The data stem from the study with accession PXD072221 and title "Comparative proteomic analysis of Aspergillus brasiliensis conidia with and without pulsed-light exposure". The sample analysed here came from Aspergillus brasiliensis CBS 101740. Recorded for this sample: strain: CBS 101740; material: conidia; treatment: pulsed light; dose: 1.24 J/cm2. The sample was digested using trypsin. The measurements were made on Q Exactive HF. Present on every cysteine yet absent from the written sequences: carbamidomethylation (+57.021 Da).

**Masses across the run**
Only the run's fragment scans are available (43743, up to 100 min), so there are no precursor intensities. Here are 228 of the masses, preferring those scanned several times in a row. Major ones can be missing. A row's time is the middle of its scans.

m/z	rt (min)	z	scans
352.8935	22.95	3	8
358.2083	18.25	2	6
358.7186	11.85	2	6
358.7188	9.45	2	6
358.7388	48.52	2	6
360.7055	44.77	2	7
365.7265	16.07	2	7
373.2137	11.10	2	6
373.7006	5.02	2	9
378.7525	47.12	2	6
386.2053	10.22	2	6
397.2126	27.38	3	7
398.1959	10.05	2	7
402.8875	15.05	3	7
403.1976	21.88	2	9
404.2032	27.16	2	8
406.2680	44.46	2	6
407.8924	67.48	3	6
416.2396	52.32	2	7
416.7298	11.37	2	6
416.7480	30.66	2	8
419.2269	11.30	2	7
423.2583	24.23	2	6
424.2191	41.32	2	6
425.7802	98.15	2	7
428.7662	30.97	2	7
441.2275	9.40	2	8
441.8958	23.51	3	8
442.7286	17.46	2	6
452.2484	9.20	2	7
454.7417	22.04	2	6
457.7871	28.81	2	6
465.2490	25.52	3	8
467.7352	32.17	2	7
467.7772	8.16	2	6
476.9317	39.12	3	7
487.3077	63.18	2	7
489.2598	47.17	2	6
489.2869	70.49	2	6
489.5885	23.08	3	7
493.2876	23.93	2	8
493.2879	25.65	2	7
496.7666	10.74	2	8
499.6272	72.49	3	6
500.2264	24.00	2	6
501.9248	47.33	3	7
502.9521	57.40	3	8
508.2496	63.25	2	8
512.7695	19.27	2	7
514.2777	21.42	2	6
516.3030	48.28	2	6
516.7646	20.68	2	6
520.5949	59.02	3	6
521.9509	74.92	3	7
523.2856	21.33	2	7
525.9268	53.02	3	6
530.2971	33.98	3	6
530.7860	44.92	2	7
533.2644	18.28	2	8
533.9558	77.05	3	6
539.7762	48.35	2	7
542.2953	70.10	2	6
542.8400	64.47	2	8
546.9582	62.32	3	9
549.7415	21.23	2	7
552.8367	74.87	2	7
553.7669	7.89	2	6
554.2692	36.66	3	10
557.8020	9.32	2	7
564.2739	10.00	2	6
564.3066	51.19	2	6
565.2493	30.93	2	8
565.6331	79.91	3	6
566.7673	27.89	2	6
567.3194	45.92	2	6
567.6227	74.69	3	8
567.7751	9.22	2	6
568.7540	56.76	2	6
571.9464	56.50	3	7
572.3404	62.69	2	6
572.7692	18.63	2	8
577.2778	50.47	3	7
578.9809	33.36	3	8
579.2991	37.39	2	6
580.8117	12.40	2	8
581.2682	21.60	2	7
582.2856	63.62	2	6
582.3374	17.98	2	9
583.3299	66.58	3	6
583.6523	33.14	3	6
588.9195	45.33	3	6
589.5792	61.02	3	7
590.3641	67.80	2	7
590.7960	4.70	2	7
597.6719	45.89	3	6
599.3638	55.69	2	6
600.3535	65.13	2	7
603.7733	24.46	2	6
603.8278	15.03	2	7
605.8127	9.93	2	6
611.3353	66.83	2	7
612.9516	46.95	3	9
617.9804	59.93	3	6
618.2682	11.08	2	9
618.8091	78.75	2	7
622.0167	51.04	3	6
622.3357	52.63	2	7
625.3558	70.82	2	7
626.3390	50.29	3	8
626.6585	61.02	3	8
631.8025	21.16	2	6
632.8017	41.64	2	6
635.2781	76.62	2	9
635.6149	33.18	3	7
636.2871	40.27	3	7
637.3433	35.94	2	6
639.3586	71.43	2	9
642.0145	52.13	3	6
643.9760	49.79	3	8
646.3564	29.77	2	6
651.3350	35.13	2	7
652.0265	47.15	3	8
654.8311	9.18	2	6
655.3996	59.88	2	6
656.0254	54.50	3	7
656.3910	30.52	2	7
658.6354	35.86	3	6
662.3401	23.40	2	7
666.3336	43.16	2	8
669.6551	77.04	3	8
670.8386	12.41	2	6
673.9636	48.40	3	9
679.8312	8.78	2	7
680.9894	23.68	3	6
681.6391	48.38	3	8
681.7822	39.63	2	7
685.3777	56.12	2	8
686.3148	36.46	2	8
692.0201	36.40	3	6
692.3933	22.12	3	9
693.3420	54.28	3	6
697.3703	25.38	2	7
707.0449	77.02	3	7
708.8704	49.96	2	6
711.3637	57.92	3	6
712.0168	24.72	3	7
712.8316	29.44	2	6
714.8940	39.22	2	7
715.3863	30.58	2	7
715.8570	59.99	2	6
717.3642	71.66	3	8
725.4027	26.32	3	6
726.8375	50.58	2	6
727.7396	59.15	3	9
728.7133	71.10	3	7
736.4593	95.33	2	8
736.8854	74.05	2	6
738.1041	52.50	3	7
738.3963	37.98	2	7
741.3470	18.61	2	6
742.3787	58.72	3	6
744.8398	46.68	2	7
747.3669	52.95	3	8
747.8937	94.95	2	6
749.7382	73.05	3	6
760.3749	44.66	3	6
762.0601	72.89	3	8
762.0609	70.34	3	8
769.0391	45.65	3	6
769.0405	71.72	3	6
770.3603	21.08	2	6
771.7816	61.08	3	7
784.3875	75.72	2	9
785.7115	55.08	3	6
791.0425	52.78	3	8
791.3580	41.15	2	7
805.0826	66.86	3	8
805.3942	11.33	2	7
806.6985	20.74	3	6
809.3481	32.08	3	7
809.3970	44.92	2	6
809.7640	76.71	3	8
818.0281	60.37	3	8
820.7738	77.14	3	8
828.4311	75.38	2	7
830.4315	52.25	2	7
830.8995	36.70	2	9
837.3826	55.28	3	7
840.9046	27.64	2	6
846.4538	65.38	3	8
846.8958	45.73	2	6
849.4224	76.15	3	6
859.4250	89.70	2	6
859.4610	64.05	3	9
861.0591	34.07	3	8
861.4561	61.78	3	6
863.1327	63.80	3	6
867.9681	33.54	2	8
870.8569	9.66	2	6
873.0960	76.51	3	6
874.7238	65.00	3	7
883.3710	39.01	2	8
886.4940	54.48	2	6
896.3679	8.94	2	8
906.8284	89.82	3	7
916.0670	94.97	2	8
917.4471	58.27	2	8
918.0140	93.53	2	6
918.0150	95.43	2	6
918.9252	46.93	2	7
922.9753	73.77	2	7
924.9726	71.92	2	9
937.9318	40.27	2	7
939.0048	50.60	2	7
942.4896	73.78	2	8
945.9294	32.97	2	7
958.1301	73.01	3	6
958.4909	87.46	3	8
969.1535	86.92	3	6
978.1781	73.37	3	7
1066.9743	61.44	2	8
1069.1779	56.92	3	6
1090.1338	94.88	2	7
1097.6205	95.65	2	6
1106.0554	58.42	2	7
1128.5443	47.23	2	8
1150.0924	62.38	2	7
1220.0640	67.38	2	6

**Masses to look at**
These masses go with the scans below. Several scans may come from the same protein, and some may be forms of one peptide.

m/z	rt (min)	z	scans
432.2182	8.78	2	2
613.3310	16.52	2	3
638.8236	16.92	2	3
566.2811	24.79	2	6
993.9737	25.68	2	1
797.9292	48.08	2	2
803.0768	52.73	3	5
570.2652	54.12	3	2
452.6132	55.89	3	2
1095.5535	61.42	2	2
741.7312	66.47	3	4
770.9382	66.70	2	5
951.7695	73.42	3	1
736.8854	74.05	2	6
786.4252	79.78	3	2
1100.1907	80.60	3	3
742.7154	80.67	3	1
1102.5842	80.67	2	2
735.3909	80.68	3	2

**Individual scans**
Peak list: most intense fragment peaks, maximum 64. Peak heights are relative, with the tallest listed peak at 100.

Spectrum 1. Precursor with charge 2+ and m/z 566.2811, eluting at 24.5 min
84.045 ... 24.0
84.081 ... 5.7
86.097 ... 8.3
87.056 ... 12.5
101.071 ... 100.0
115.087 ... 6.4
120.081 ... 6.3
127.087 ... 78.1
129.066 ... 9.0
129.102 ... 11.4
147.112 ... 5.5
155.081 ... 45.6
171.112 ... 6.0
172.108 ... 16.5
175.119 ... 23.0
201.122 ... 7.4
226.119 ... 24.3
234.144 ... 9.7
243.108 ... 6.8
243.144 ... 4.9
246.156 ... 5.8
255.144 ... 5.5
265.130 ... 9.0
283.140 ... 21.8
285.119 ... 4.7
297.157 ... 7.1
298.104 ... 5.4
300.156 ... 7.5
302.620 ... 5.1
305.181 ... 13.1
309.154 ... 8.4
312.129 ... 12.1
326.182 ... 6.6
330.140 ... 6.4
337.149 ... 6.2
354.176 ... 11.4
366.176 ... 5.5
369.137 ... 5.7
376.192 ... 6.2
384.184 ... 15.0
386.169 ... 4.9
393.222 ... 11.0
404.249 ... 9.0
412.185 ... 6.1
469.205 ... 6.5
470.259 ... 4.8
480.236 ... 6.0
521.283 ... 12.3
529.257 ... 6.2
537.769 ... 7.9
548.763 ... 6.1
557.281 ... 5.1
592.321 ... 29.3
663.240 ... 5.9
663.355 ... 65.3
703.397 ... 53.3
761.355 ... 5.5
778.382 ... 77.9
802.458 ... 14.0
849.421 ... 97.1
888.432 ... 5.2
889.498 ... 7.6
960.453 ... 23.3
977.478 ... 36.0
Ion assignments:
m/z 175.119: y1 +R
m/z 246.156: y2 +A
m/z 393.222: y3 +F
m/z 521.283: y4 +Q
m/z 592.321: y5 +A
m/z 663.355: y6 +A
m/z 778.382: y7 +D
m/z 849.421: y8 +A
m/z 977.478: y9 +Q
m/z 537.769: y10(2+) +P
m/z 155.081: b2 +GP
m/z 283.140: b3 +Q
m/z 354.176: b4 +A
m/z 469.205: b5 +D
m/z 761.355: y7-17
m/z 960.453: y9-17
m/z 480.236: y9-18(2+)
m/z 529.257: y10-17(2+)
m/z 265.130: b3-18
m/z 337.149: b4-17
m/z 127.087: a2
m/z 255.144: a3
m/z 326.182: a4
m/z 226.119: internal-PQ
m/z 297.157: internal-PQA
m/z 386.169: internal-QADA
m/z 412.185: internal-PQAD
m/z 84.045: Q-17 immonium
m/z 101.071: Q immonium
m/z 120.081: F immonium
Peptide: GPQADAAQFAR
Confidence: confident
Not ruled out: none

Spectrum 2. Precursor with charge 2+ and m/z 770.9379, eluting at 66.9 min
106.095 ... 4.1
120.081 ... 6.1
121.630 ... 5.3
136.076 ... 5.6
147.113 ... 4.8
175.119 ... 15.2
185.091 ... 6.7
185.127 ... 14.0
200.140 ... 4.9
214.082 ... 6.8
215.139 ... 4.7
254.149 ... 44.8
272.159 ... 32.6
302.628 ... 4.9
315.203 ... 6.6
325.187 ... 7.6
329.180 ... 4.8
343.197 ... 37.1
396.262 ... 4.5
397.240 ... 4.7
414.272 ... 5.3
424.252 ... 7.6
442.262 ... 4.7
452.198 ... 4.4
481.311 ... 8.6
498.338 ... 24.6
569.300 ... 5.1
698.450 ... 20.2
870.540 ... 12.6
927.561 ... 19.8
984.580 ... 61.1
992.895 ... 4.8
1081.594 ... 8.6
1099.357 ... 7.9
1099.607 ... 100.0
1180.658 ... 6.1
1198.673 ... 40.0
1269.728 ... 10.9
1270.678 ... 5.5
Ion assignments: no ion series assigned
Peptide: no confident match

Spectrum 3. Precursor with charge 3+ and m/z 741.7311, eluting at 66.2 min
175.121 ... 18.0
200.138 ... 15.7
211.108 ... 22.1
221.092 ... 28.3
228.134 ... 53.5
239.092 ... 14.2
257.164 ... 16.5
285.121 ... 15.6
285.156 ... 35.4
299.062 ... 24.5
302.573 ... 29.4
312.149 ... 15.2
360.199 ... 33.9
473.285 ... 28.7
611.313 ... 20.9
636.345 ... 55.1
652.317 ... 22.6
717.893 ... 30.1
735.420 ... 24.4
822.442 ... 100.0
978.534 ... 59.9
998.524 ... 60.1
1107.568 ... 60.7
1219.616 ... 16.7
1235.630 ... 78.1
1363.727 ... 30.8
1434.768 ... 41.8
Ion assignments:
m/z 175.121: y1 +R
m/z 360.199: y4 +GGA
m/z 473.285: y5 +L
m/z 636.345: y6 +Y
m/z 735.420: y7 +V
m/z 822.442: y8 +S
m/z 978.534: y10 +GV
m/z 1107.568: y11 +E
m/z 1235.630: y12 +Q
m/z 1363.727: y13 +K
m/z 1434.768: y14 +A
m/z 717.893: y14(2+)
m/z 998.524: y19(2+)
m/z 228.134: b2 +VQ
m/z 285.156: b3 +G
m/z 211.108: b2-17
m/z 200.138: a2
m/z 257.164: a3
m/z 221.092: internal-GY
Peptide: VQGYLDLAKQEGVSVYLGGAR
Confidence: confident
Not ruled out: none

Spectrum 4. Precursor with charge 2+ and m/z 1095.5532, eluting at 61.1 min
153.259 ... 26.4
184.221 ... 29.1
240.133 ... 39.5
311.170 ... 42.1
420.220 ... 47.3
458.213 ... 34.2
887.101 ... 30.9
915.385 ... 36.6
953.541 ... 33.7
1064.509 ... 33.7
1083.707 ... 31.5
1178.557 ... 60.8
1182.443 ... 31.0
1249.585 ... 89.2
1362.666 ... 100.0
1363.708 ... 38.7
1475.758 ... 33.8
Ion assignments:
m/z 420.220: y4
m/z 1064.509: y10
m/z 1178.557: y11 +N
m/z 1249.585: y12 +A
m/z 1362.666: y13 +L
m/z 1475.758: y14 +I
m/z 240.133: internal-PAA
m/z 311.170: internal-PAAA
Peptide: AVPAAAM[Oxidation]SILANSGQICVASSR
Confidence: fairly confident
Not ruled out: none

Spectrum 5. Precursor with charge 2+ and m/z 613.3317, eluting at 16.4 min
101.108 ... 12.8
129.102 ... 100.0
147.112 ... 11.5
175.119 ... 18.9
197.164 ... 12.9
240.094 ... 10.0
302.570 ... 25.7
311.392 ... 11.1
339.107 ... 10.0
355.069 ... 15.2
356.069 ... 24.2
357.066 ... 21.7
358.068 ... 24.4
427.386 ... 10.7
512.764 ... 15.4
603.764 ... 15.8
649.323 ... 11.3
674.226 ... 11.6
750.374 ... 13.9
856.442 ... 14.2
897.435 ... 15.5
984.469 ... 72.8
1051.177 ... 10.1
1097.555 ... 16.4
Ion assignments:
m/z 175.119: y1 +R
m/z 649.323: y7
m/z 750.374: y8 +T
m/z 897.435: y9 +F
m/z 984.469: y10 +S
m/z 1097.555: y11 +I
m/z 101.108: a1
Peptide: KISFTGSTATGR
Confidence: fairly confident
Not ruled out: KLSFTGSTATGR (doubtful)
I/L variants: identical fragment masses.

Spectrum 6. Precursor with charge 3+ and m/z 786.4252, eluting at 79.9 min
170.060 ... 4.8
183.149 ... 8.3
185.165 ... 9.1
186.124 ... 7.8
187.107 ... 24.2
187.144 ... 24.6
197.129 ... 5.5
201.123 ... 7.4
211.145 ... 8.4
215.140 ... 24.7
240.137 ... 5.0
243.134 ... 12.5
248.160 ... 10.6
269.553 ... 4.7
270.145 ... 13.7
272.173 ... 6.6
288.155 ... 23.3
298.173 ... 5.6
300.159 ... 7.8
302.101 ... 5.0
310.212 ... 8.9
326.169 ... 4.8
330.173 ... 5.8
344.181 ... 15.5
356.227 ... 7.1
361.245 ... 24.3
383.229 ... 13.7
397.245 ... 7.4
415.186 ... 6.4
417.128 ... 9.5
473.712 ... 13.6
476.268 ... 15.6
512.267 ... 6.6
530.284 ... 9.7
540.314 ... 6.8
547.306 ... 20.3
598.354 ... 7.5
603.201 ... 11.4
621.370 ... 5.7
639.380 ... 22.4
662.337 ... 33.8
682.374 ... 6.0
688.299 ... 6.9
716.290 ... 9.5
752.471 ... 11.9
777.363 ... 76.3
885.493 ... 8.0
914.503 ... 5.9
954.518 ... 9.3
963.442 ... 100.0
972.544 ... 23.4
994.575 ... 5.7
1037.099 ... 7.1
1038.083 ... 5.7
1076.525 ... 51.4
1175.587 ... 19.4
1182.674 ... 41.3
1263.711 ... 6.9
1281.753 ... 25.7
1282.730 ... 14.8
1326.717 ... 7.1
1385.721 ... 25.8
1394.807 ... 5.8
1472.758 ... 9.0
Ion assignments:
m/z 248.160: y2 +TK
m/z 361.245: y3 +L
m/z 476.268: y4 +D
m/z 547.306: y5 +A
m/z 662.337: y6 +D
m/z 777.363: y7 +D
m/z 963.442: y8 +W
m/z 1076.525: y9 +I
m/z 1175.587: y10 +V
m/z 1385.721: y12 +PL
m/z 1472.758: y13 +S
m/z 914.503: y17(2+)
m/z 187.107: b2 +SV
m/z 288.155: b3 +T
m/z 530.284: b5 +LE
m/z 885.493: b9
m/z 972.544: b10 +S
m/z 1182.674: b12 +PL
m/z 1281.753: b13 +V
m/z 1394.807: b14 +I
m/z 473.712: y8-17(2+)
m/z 270.145: b3-18
m/z 383.229: b4-18
m/z 512.267: b5-18
m/z 682.374: b7-18
m/z 954.518: b10-18
m/z 1263.711: b13-18
m/z 183.149: internal-PL-28
m/z 186.124: internal-GK
m/z 187.144: internal-TL-28
m/z 197.129: internal-TL-18
m/z 201.123: internal-VT
m/z 211.145: internal-PL
m/z 215.140: internal-TL
m/z 243.134: internal-LE
m/z 310.212: internal-PLV
m/z 326.169: internal-TLE-18
m/z 344.181: internal-TLE
m/z 356.227: internal-LGGK
m/z 397.245: internal-SPLV
m/z 417.128: internal-DDAD
Peptide: SVTLELGGKSPLVIWDDADLTK
Confidence: confident
Not ruled out: none

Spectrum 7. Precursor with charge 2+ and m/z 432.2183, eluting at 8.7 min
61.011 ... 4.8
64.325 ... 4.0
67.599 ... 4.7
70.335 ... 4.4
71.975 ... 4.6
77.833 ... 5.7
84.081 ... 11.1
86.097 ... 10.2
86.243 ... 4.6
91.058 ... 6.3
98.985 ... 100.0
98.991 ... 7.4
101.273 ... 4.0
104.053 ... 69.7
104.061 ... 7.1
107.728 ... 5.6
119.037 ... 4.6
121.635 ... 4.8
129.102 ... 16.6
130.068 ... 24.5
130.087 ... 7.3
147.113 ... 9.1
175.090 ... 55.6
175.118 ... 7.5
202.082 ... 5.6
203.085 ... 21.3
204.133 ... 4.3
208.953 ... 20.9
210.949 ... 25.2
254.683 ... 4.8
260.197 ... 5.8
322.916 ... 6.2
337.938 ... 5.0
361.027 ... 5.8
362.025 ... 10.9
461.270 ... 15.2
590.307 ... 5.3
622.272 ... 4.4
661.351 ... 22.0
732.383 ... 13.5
Ion assignments:
m/z 147.113: y1 +K
m/z 260.197: y2 +L
m/z 461.270: y4 +SN
m/z 590.307: y5 +E
m/z 661.351: y6 +A
m/z 732.383: y7 +A
m/z 203.085: b2 +MA
m/z 129.102: y1-18
m/z 130.087: y1-17
m/z 175.090: a2
m/z 202.082: internal-SN
m/z 84.081: K-17 immonium
m/z 86.097: L/I immonium
m/z 104.053: M immonium
Peptide: MAAESNLK
Confidence: confident
Not ruled out: none

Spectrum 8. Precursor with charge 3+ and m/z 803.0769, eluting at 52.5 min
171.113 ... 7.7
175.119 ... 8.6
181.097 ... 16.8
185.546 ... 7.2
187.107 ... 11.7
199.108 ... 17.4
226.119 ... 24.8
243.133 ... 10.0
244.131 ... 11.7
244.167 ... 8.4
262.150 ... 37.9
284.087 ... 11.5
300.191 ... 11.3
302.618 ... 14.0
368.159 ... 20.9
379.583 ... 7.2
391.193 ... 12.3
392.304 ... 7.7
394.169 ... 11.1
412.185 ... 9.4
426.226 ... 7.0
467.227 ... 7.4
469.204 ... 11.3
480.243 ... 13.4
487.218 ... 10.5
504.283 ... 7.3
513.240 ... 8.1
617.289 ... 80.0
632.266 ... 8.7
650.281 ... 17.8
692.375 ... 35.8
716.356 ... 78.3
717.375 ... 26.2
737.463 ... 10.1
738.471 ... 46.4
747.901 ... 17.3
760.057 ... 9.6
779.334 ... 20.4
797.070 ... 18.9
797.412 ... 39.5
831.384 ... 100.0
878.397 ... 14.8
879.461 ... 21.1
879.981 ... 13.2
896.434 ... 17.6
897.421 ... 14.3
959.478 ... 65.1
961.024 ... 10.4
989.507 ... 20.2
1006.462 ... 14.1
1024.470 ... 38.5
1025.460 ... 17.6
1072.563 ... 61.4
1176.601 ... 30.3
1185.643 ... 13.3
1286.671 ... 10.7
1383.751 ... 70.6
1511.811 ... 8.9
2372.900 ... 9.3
Ion assignments:
m/z 175.119: y1 +R
m/z 262.150: y2 +S
m/z 391.193: y3 +E
m/z 617.289: y5 +PE
m/z 716.356: y6 +V
m/z 831.384: y7 +D
m/z 959.478: y8 +K
m/z 480.243: y8(2+)
m/z 1072.563: y9 +L
m/z 1185.643: y10 +I
m/z 1383.751: y12 +PT
m/z 692.375: y12(2+)
m/z 1511.811: y13 +Q
m/z 879.461: y15(2+) +FV
m/z 989.507: y17(2+) +GY
m/z 760.057: y20(3+) +GDK
m/z 487.218: b5
m/z 650.281: b6 +Y
m/z 1024.470: b9 +FVQ
m/z 747.901: y13-17(2+)
m/z 284.087: b3-18
m/z 412.185: b4-18
m/z 469.204: b5-18
m/z 632.266: b6-18
m/z 779.334: b7-18
m/z 878.397: b8-18
m/z 1006.462: b9-18
m/z 797.070: prec-18(3+)
m/z 797.412: prec-17(3+)
m/z 171.113: internal-PT-28
m/z 181.097: internal-PT-18
m/z 199.108: internal-PT
m/z 226.119: internal-QP
m/z 244.131: internal-DK
m/z 368.159: internal-GYF
m/z 467.227: internal-GYFV
Peptide: EGDKGYFVQPTILKDVPEESR
Confidence: confident
Not ruled out: none

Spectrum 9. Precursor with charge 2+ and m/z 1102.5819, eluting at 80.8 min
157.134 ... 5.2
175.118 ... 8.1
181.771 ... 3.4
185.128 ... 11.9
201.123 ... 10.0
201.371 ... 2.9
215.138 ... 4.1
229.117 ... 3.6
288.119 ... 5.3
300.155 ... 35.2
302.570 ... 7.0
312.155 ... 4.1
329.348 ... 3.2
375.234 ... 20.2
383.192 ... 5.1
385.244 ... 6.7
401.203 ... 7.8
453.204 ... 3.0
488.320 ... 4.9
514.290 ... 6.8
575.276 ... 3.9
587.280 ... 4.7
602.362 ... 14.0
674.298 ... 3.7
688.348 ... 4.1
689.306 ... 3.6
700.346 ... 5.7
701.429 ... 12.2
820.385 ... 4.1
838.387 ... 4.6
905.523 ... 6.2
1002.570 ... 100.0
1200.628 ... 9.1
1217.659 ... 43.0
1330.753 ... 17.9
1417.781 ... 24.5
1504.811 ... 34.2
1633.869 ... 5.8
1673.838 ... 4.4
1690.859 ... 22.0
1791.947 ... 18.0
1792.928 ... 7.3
Ion assignments:
m/z 175.118: y1 +R
m/z 375.234: y3 +SL
m/z 488.320: y4 +I
m/z 602.362: y5 +N
m/z 701.429: y6 +V
m/z 905.523: y8 +GF
m/z 1002.570: y9 +P
m/z 1217.659: y11 +NT
m/z 1330.753: y12 +L
m/z 1417.781: y13 +S
m/z 1504.811: y14 +S
m/z 1633.869: y15 +E
m/z 1690.859: y16 +G
m/z 1791.947: y17 +T
m/z 185.128: b2 +AL
m/z 300.155: b3 +D
m/z 514.290: b5 +IT
m/z 700.346: b7 +GE
m/z 1200.628: y11-17
m/z 1673.838: y16-17
m/z 157.134: a2
m/z 201.123: internal-SL
m/z 215.138: internal-IT
m/z 229.117: internal-LD
m/z 288.119: internal-TGE
m/z 401.203: internal-ITGE
Peptide: ALDITGESSLNTPGFVNISLR
Confidence: confident
Not ruled out: none

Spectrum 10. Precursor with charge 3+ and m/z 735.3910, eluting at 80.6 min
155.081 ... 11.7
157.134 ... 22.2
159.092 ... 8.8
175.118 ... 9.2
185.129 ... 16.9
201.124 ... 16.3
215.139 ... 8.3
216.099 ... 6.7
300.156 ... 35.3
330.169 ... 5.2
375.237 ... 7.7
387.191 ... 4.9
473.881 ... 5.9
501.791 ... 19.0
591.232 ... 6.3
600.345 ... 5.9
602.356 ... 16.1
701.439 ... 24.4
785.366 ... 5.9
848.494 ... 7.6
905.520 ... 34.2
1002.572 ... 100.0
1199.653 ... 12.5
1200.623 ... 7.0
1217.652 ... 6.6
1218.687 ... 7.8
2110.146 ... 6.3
The same neutral mass as scan 9, at another charge and at about the same time. Recurring here: that scan's b3, y1, y3, y5, y6, y8, y9 and y11.
Ion assignments:
m/z 175.118: y1 +R
m/z 375.237: y3 +SL
m/z 602.356: y5 +NI
m/z 701.439: y6 +V
m/z 848.494: y7 +F
m/z 905.520: y8 +G
m/z 1002.572: y9 +P
m/z 501.791: y9(2+)
m/z 1217.652: y11 +NT
m/z 185.129: b2 +AL
m/z 300.156: b3 +D
m/z 1199.653: y11-18
m/z 1200.623: y11-17
m/z 157.134: a2
m/z 155.081: internal-PG
m/z 201.124: internal-SL
m/z 215.139: internal-IT
m/z 216.099: internal-NT
Peptide: ALDITGESSLNTPGFVNISLR
Confidence: confident
Not ruled out: none

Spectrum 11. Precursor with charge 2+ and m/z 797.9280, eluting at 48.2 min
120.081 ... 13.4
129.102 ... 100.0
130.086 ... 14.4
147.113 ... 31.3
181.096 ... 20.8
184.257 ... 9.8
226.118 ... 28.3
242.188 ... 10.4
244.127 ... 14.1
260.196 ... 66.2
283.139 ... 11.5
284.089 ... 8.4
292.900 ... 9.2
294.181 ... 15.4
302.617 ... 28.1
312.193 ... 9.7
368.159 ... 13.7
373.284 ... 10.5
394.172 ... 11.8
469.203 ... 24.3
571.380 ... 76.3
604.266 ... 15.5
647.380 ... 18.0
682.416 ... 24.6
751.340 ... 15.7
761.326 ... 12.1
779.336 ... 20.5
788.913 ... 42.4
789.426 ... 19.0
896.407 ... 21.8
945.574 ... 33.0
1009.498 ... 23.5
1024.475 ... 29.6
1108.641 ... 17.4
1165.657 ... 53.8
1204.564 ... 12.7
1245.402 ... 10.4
Relative to scan 8, this peptide measures about 812.37 Da lighter. Recurring here: scan 8's b9. Moved by the same mass: that scan's y8 to 147.113 (y1 here), y9 to 260.196 (y2 here), y10 to 373.284 (y3 here), y12 to 571.380 (y5 here).
Ion assignments:
m/z 147.113: y1 +K
m/z 260.196: y2 +L
m/z 373.284: y3 +I
m/z 571.380: y5 +PT
m/z 945.574: y8 +FVQ
m/z 1108.641: y9 +Y
m/z 1165.657: y10 +G
m/z 647.380: y11(2+) +K
m/z 896.407: b8
m/z 1024.475: b9 +Q
m/z 129.102: y1-18
m/z 130.086: y1-17
m/z 682.416: y6-17
m/z 284.089: b3-18
m/z 469.203: b5-18
m/z 779.336: b7-18
m/z 1204.564: b11-18
m/z 788.913: prec-18(2+)
m/z 226.118: internal-QP
m/z 244.127: internal-DK
m/z 294.181: internal-PTI-18
m/z 312.193: internal-PTI
m/z 368.159: internal-GYF
m/z 120.081: F immonium
Peptide: EGDKGYFVQPTILK
Confidence: confident
Not ruled out: none

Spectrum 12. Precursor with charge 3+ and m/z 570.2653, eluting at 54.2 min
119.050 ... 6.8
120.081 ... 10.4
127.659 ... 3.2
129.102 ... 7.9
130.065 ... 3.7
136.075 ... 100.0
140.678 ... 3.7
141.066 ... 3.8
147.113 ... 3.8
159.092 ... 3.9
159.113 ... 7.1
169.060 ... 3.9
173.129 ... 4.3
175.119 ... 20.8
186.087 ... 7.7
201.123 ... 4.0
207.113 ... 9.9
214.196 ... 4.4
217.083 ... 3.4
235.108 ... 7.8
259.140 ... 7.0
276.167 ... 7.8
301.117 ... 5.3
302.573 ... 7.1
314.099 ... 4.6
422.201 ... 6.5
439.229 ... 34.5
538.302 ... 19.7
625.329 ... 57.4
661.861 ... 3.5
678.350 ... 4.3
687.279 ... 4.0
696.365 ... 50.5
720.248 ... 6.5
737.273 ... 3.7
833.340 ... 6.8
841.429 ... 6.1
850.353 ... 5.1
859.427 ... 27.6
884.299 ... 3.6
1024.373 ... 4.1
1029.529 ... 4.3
Ion assignments:
m/z 175.119: y1 +R
m/z 276.167: y2 +T
m/z 439.229: y3 +Y
m/z 538.302: y4 +V
m/z 625.329: y5 +S
m/z 696.365: y6 +A
m/z 859.427: y7 +Y
m/z 1029.529: y9 +GL
m/z 186.087: b2 +AN
m/z 301.117: b3 +D
m/z 737.273: b7
m/z 850.353: b8 +L
m/z 259.140: y2-17
m/z 422.201: y3-17
m/z 678.350: y6-18
m/z 841.429: y7-18
m/z 169.060: b2-17
m/z 720.248: b7-17
m/z 833.340: b8-17
m/z 207.113: internal-YA-28
m/z 217.083: internal-SE
m/z 235.108: internal-YA
m/z 136.075: Y immonium
Peptide: ANDSEYGLYASVYTR
Confidence: confident
Not ruled out: none

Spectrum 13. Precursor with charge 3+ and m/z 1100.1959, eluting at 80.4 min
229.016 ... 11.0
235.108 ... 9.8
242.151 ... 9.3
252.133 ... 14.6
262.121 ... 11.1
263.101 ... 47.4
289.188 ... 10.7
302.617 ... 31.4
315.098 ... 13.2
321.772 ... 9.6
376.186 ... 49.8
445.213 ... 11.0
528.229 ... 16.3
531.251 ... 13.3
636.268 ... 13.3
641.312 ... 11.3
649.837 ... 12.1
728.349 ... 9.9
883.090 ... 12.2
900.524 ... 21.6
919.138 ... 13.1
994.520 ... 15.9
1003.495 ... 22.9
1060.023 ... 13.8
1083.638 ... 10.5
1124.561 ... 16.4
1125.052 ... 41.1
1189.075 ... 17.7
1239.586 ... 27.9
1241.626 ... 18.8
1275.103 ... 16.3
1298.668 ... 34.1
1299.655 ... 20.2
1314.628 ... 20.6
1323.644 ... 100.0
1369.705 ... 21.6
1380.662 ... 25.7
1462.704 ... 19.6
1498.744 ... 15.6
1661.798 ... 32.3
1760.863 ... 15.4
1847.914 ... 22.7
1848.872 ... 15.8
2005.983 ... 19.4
Ion assignments:
m/z 289.188: y3 +AAK
m/z 900.524: y9
m/z 1241.626: y12 +PED
m/z 1298.668: y13 +G
m/z 649.837: y13(2+)
m/z 1369.705: y14 +A
m/z 1498.744: y15 +E
m/z 1661.798: y16 +Y
m/z 1760.863: y17 +V
m/z 1847.914: y18 +S
m/z 2005.983: y20 +SA
m/z 1003.495: y20(2+)
m/z 1060.023: y21(2+) +L
m/z 1124.561: y22(2+) +E
m/z 1189.075: y23(2+) +E
m/z 1239.586: y24(2+) +T
m/z 1275.103: y25(2+) +A
m/z 1323.644: y26(2+) +P
m/z 1380.662: y27(2+) +N
m/z 263.101: b2 +FD
m/z 376.186: b3 +L
m/z 1314.628: y26-18(2+)
m/z 636.268: b5-17
m/z 235.108: a2
m/z 242.151: internal-AVA
m/z 528.229: internal-PATEE
m/z 641.312: internal-PATEEL
m/z 1125.052: y22(2+) iso1
Peptide: FDLYNPATEELSASVYEAGPEDVDRAVAAAK
Confidence: confident
Not ruled out: none

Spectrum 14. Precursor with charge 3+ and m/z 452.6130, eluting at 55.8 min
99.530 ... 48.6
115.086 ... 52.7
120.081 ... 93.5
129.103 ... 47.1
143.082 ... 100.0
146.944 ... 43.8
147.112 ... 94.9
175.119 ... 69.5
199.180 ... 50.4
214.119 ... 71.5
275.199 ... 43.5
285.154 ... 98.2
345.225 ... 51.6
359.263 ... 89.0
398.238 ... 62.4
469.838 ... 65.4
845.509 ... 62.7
Ion assignments:
m/z 147.112: y1 +K
m/z 359.263: y3 +VI
m/z 845.509: y8
m/z 143.082: b2 +AA
m/z 214.119: b3 +A
m/z 285.154: b4 +A
m/z 398.238: b5 +L
m/z 129.103: y1-18
m/z 115.086: a2
Peptide: AAAALITGNTIVIK
Confidence: confident
Not ruled out: none

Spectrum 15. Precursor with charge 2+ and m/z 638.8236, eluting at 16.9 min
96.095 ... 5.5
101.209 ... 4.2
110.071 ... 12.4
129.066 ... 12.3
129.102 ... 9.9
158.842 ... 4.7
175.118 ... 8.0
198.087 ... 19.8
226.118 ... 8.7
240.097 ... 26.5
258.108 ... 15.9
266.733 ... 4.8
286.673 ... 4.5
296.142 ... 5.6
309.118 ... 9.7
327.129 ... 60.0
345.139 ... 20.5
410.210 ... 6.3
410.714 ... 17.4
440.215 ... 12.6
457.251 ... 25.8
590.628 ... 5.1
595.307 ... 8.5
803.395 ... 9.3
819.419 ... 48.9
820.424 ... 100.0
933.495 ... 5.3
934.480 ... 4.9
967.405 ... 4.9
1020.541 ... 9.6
Ion assignments:
m/z 175.118: y1 +R
m/z 457.251: y4 +PGQ
m/z 819.419: y7 +PQH
m/z 410.210: y7(2+)
m/z 258.108: b2 +[Acetyl]-SQ
m/z 345.139: b3 +S
m/z 240.097: b2-18
m/z 327.129: b3-18
m/z 440.215: b4-18
m/z 226.118: internal-PQ
m/z 110.071: H immonium
Peptide: [Acetyl]-SQSIPQHPGQR
Confidence: confident
Not ruled out: none

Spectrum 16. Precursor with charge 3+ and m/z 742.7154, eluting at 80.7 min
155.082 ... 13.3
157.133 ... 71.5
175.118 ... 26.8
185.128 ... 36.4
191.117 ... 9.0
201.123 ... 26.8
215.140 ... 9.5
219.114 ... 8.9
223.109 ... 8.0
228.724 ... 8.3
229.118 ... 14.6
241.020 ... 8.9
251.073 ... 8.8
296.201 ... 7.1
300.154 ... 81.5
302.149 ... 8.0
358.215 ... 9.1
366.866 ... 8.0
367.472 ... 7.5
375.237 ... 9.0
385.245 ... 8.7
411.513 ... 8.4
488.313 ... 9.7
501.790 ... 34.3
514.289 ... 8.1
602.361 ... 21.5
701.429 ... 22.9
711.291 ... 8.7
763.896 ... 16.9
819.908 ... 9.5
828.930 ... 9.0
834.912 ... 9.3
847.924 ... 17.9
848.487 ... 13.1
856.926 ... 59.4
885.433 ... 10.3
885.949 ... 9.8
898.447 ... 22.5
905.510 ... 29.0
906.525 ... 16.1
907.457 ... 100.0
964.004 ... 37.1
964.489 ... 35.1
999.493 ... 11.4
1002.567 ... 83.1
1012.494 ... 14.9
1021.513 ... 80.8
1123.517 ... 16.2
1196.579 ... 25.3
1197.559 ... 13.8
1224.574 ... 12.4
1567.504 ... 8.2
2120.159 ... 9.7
Relative to scan 10, the neutral mass is about 21.97 Da heavier. Recurring here: scan 10's y1, y3, y5, y6, y7, y8, y9 and y9(2+).
Ion assignments:
m/z 175.118: y1 +R
m/z 375.237: y3 +SL
m/z 488.313: y4 +I
m/z 602.361: y5 +N
m/z 701.429: y6 +V
m/z 848.487: y7 +F
m/z 905.510: y8 +G
m/z 1002.567: y9 +P
m/z 501.790: y9(2+)
m/z 856.926: y16(2+)
m/z 907.457: y17(2+) +T
m/z 964.004: y18(2+) +I
m/z 1021.513: y19(2+) +D
m/z 185.128: b2 +AL
m/z 300.154: b3 +D
m/z 514.289: b5 +IT
m/z 1123.517: b11
m/z 1224.574: b12 +T
m/z 358.215: y3-17
m/z 819.908: y15-17(2+)
m/z 847.924: y16-18(2+)
m/z 898.447: y17-18(2+)
m/z 1012.494: y19-18(2+)
m/z 157.133: a2
m/z 1196.579: a12
m/z 155.082: internal-PG
m/z 201.123: internal-SL
m/z 215.140: internal-IT
m/z 229.118: internal-LD
m/z 302.149: internal-PGF
Peptide: ALDITGESSLNTPGFVNISLR and a sodium ion in place of a proton (+21.982 Da), position not fixed by the fragments
Confidence: fairly confident
Not ruled out: none

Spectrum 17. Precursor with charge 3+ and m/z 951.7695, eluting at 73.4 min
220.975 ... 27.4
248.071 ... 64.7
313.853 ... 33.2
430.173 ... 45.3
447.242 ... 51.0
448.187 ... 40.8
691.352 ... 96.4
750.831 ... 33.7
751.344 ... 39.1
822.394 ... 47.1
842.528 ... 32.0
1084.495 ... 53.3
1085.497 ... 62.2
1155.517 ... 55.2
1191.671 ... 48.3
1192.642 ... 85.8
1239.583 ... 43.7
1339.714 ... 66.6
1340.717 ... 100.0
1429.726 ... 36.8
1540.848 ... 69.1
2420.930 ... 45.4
Ion assignments:
m/z 447.242: y4
m/z 691.352: y6 +PF
m/z 822.394: y7 +M
m/z 1084.495: y9 +FD
m/z 1155.517: y10 +A
m/z 750.831: y13(2+) +PTM[Oxidation]
m/z 1085.497: y9 iso1
Peptide: KFEAGTVGVNCTSPTM[Oxidation]AFDMPFGGWK picked at isotope +2
Confidence: tentative
Not ruled out: none

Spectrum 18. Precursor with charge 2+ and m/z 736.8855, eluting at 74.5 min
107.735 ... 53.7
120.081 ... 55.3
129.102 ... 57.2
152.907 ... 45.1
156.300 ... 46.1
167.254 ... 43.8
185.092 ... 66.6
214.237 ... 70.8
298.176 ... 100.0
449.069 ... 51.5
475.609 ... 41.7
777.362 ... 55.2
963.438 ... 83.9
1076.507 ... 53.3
Relative to scan 6, this peptide measures about 884.50 Da lighter. Shared peaks include scan 6's y7 and y8. Shifted by that mass: that scan's b12 to 298.176 (b3 here).
Ion assignments:
m/z 777.362: y7
m/z 963.438: y8 +W
m/z 185.092: b2 +SP
m/z 298.176: b3 +L
m/z 129.102: y1-18
Peptide: SPLVIWDDADLTK
Confidence: fairly confident
Not ruled out: none

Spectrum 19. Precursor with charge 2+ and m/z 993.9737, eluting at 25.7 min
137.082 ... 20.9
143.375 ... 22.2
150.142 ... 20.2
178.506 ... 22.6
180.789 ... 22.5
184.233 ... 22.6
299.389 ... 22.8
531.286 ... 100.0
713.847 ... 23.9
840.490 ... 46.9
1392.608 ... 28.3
Ion assignments:
m/z 531.286: y5
m/z 840.490: y8 +PLV
Peptide: STMTEMGQSGHPLVPGTTR
Confidence: tentative
Not ruled out: none

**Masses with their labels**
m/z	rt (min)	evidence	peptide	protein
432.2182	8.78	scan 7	MAAESNLK	aldehyde dehydrogenase (NAD(+)) (A0A1L9U790)
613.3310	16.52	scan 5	KISFTGSTATGR	aldehyde dehydrogenase (NAD(+)) (A0A1L9U790)
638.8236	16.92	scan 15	[Acetyl]-SQSIPQHPGQR	aldehyde dehydrogenase (NAD(+)) (A0A1L9U790)
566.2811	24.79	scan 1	GPQADAAQFAR	aldehyde dehydrogenase (NAD(+)) (A0A1L9U790)
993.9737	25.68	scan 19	STMTEMGQSGHPLVPGTTR (uncertain)	aldehyde dehydrogenase (NAD(+)) (A0A1L9U790), if the peptide is right
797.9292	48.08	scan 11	EGDKGYFVQPTILK	aldehyde dehydrogenase (NAD(+)) (A0A1L9U790)
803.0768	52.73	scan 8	EGDKGYFVQPTILKDVPEESR	aldehyde dehydrogenase (NAD(+)) (A0A1L9U790)
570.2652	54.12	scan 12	ANDSEYGLYASVYTR	aldehyde dehydrogenase (NAD(+)) (A0A1L9U790)
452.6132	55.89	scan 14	AAAALITGNTIVIK	aldehyde dehydrogenase (NAD(+)) (A0A1L9U790)
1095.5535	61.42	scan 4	AVPAAAM[Oxidation]SILANSGQICVASSR	aldehyde dehydrogenase (NAD(+)) (A0A1L9U790)
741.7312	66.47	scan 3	VQGYLDLAKQEGVSVYLGGAR	aldehyde dehydrogenase (NAD(+)) (A0A1L9U790)
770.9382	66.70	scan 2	no label	-
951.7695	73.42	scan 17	KFEAGTVGVNCTSPTM[Oxidation]AFDMPFGGWK picked at isotope +2 (uncertain)	aldehyde dehydrogenase (NAD(+)) (A0A1L9U790), if the peptide is right
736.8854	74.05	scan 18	SPLVIWDDADLTK	aldehyde dehydrogenase (NAD(+)) (A0A1L9U790)
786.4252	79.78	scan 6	SVTLELGGKSPLVIWDDADLTK	aldehyde dehydrogenase (NAD(+)) (A0A1L9U790)
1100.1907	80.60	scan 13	FDLYNPATEELSASVYEAGPEDVDRAVAAAK	aldehyde dehydrogenase (NAD(+)) (A0A1L9U790)
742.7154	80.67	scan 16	ALDITGESSLNTPGFVNISLR and a sodium ion in place of a proton (+21.982 Da), position not fixed by the fragments	aldehyde dehydrogenase (NAD(+)) (A0A1L9U790)
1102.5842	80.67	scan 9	ALDITGESSLNTPGFVNISLR	aldehyde dehydrogenase (NAD(+)) (A0A1L9U790)
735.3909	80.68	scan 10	ALDITGESSLNTPGFVNISLR	aldehyde dehydrogenase (NAD(+)) (A0A1L9U790)

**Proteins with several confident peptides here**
- Scans 1, 3, 4, 5, 6, 7, 8, 9, 10, 11, 12, 13, 14, 15, 16 and 18: 14 peptides of aldehyde dehydrogenase (NAD(+)) (ASPBRDRAFT_33923, A0A1L9U790). These scans cover residues 2-12, 34-64, 128-148, 171-184, 232-243, 248-299, 335-387 and 413-427 of its 489 residues. Scans 17 and 19 may belong here too.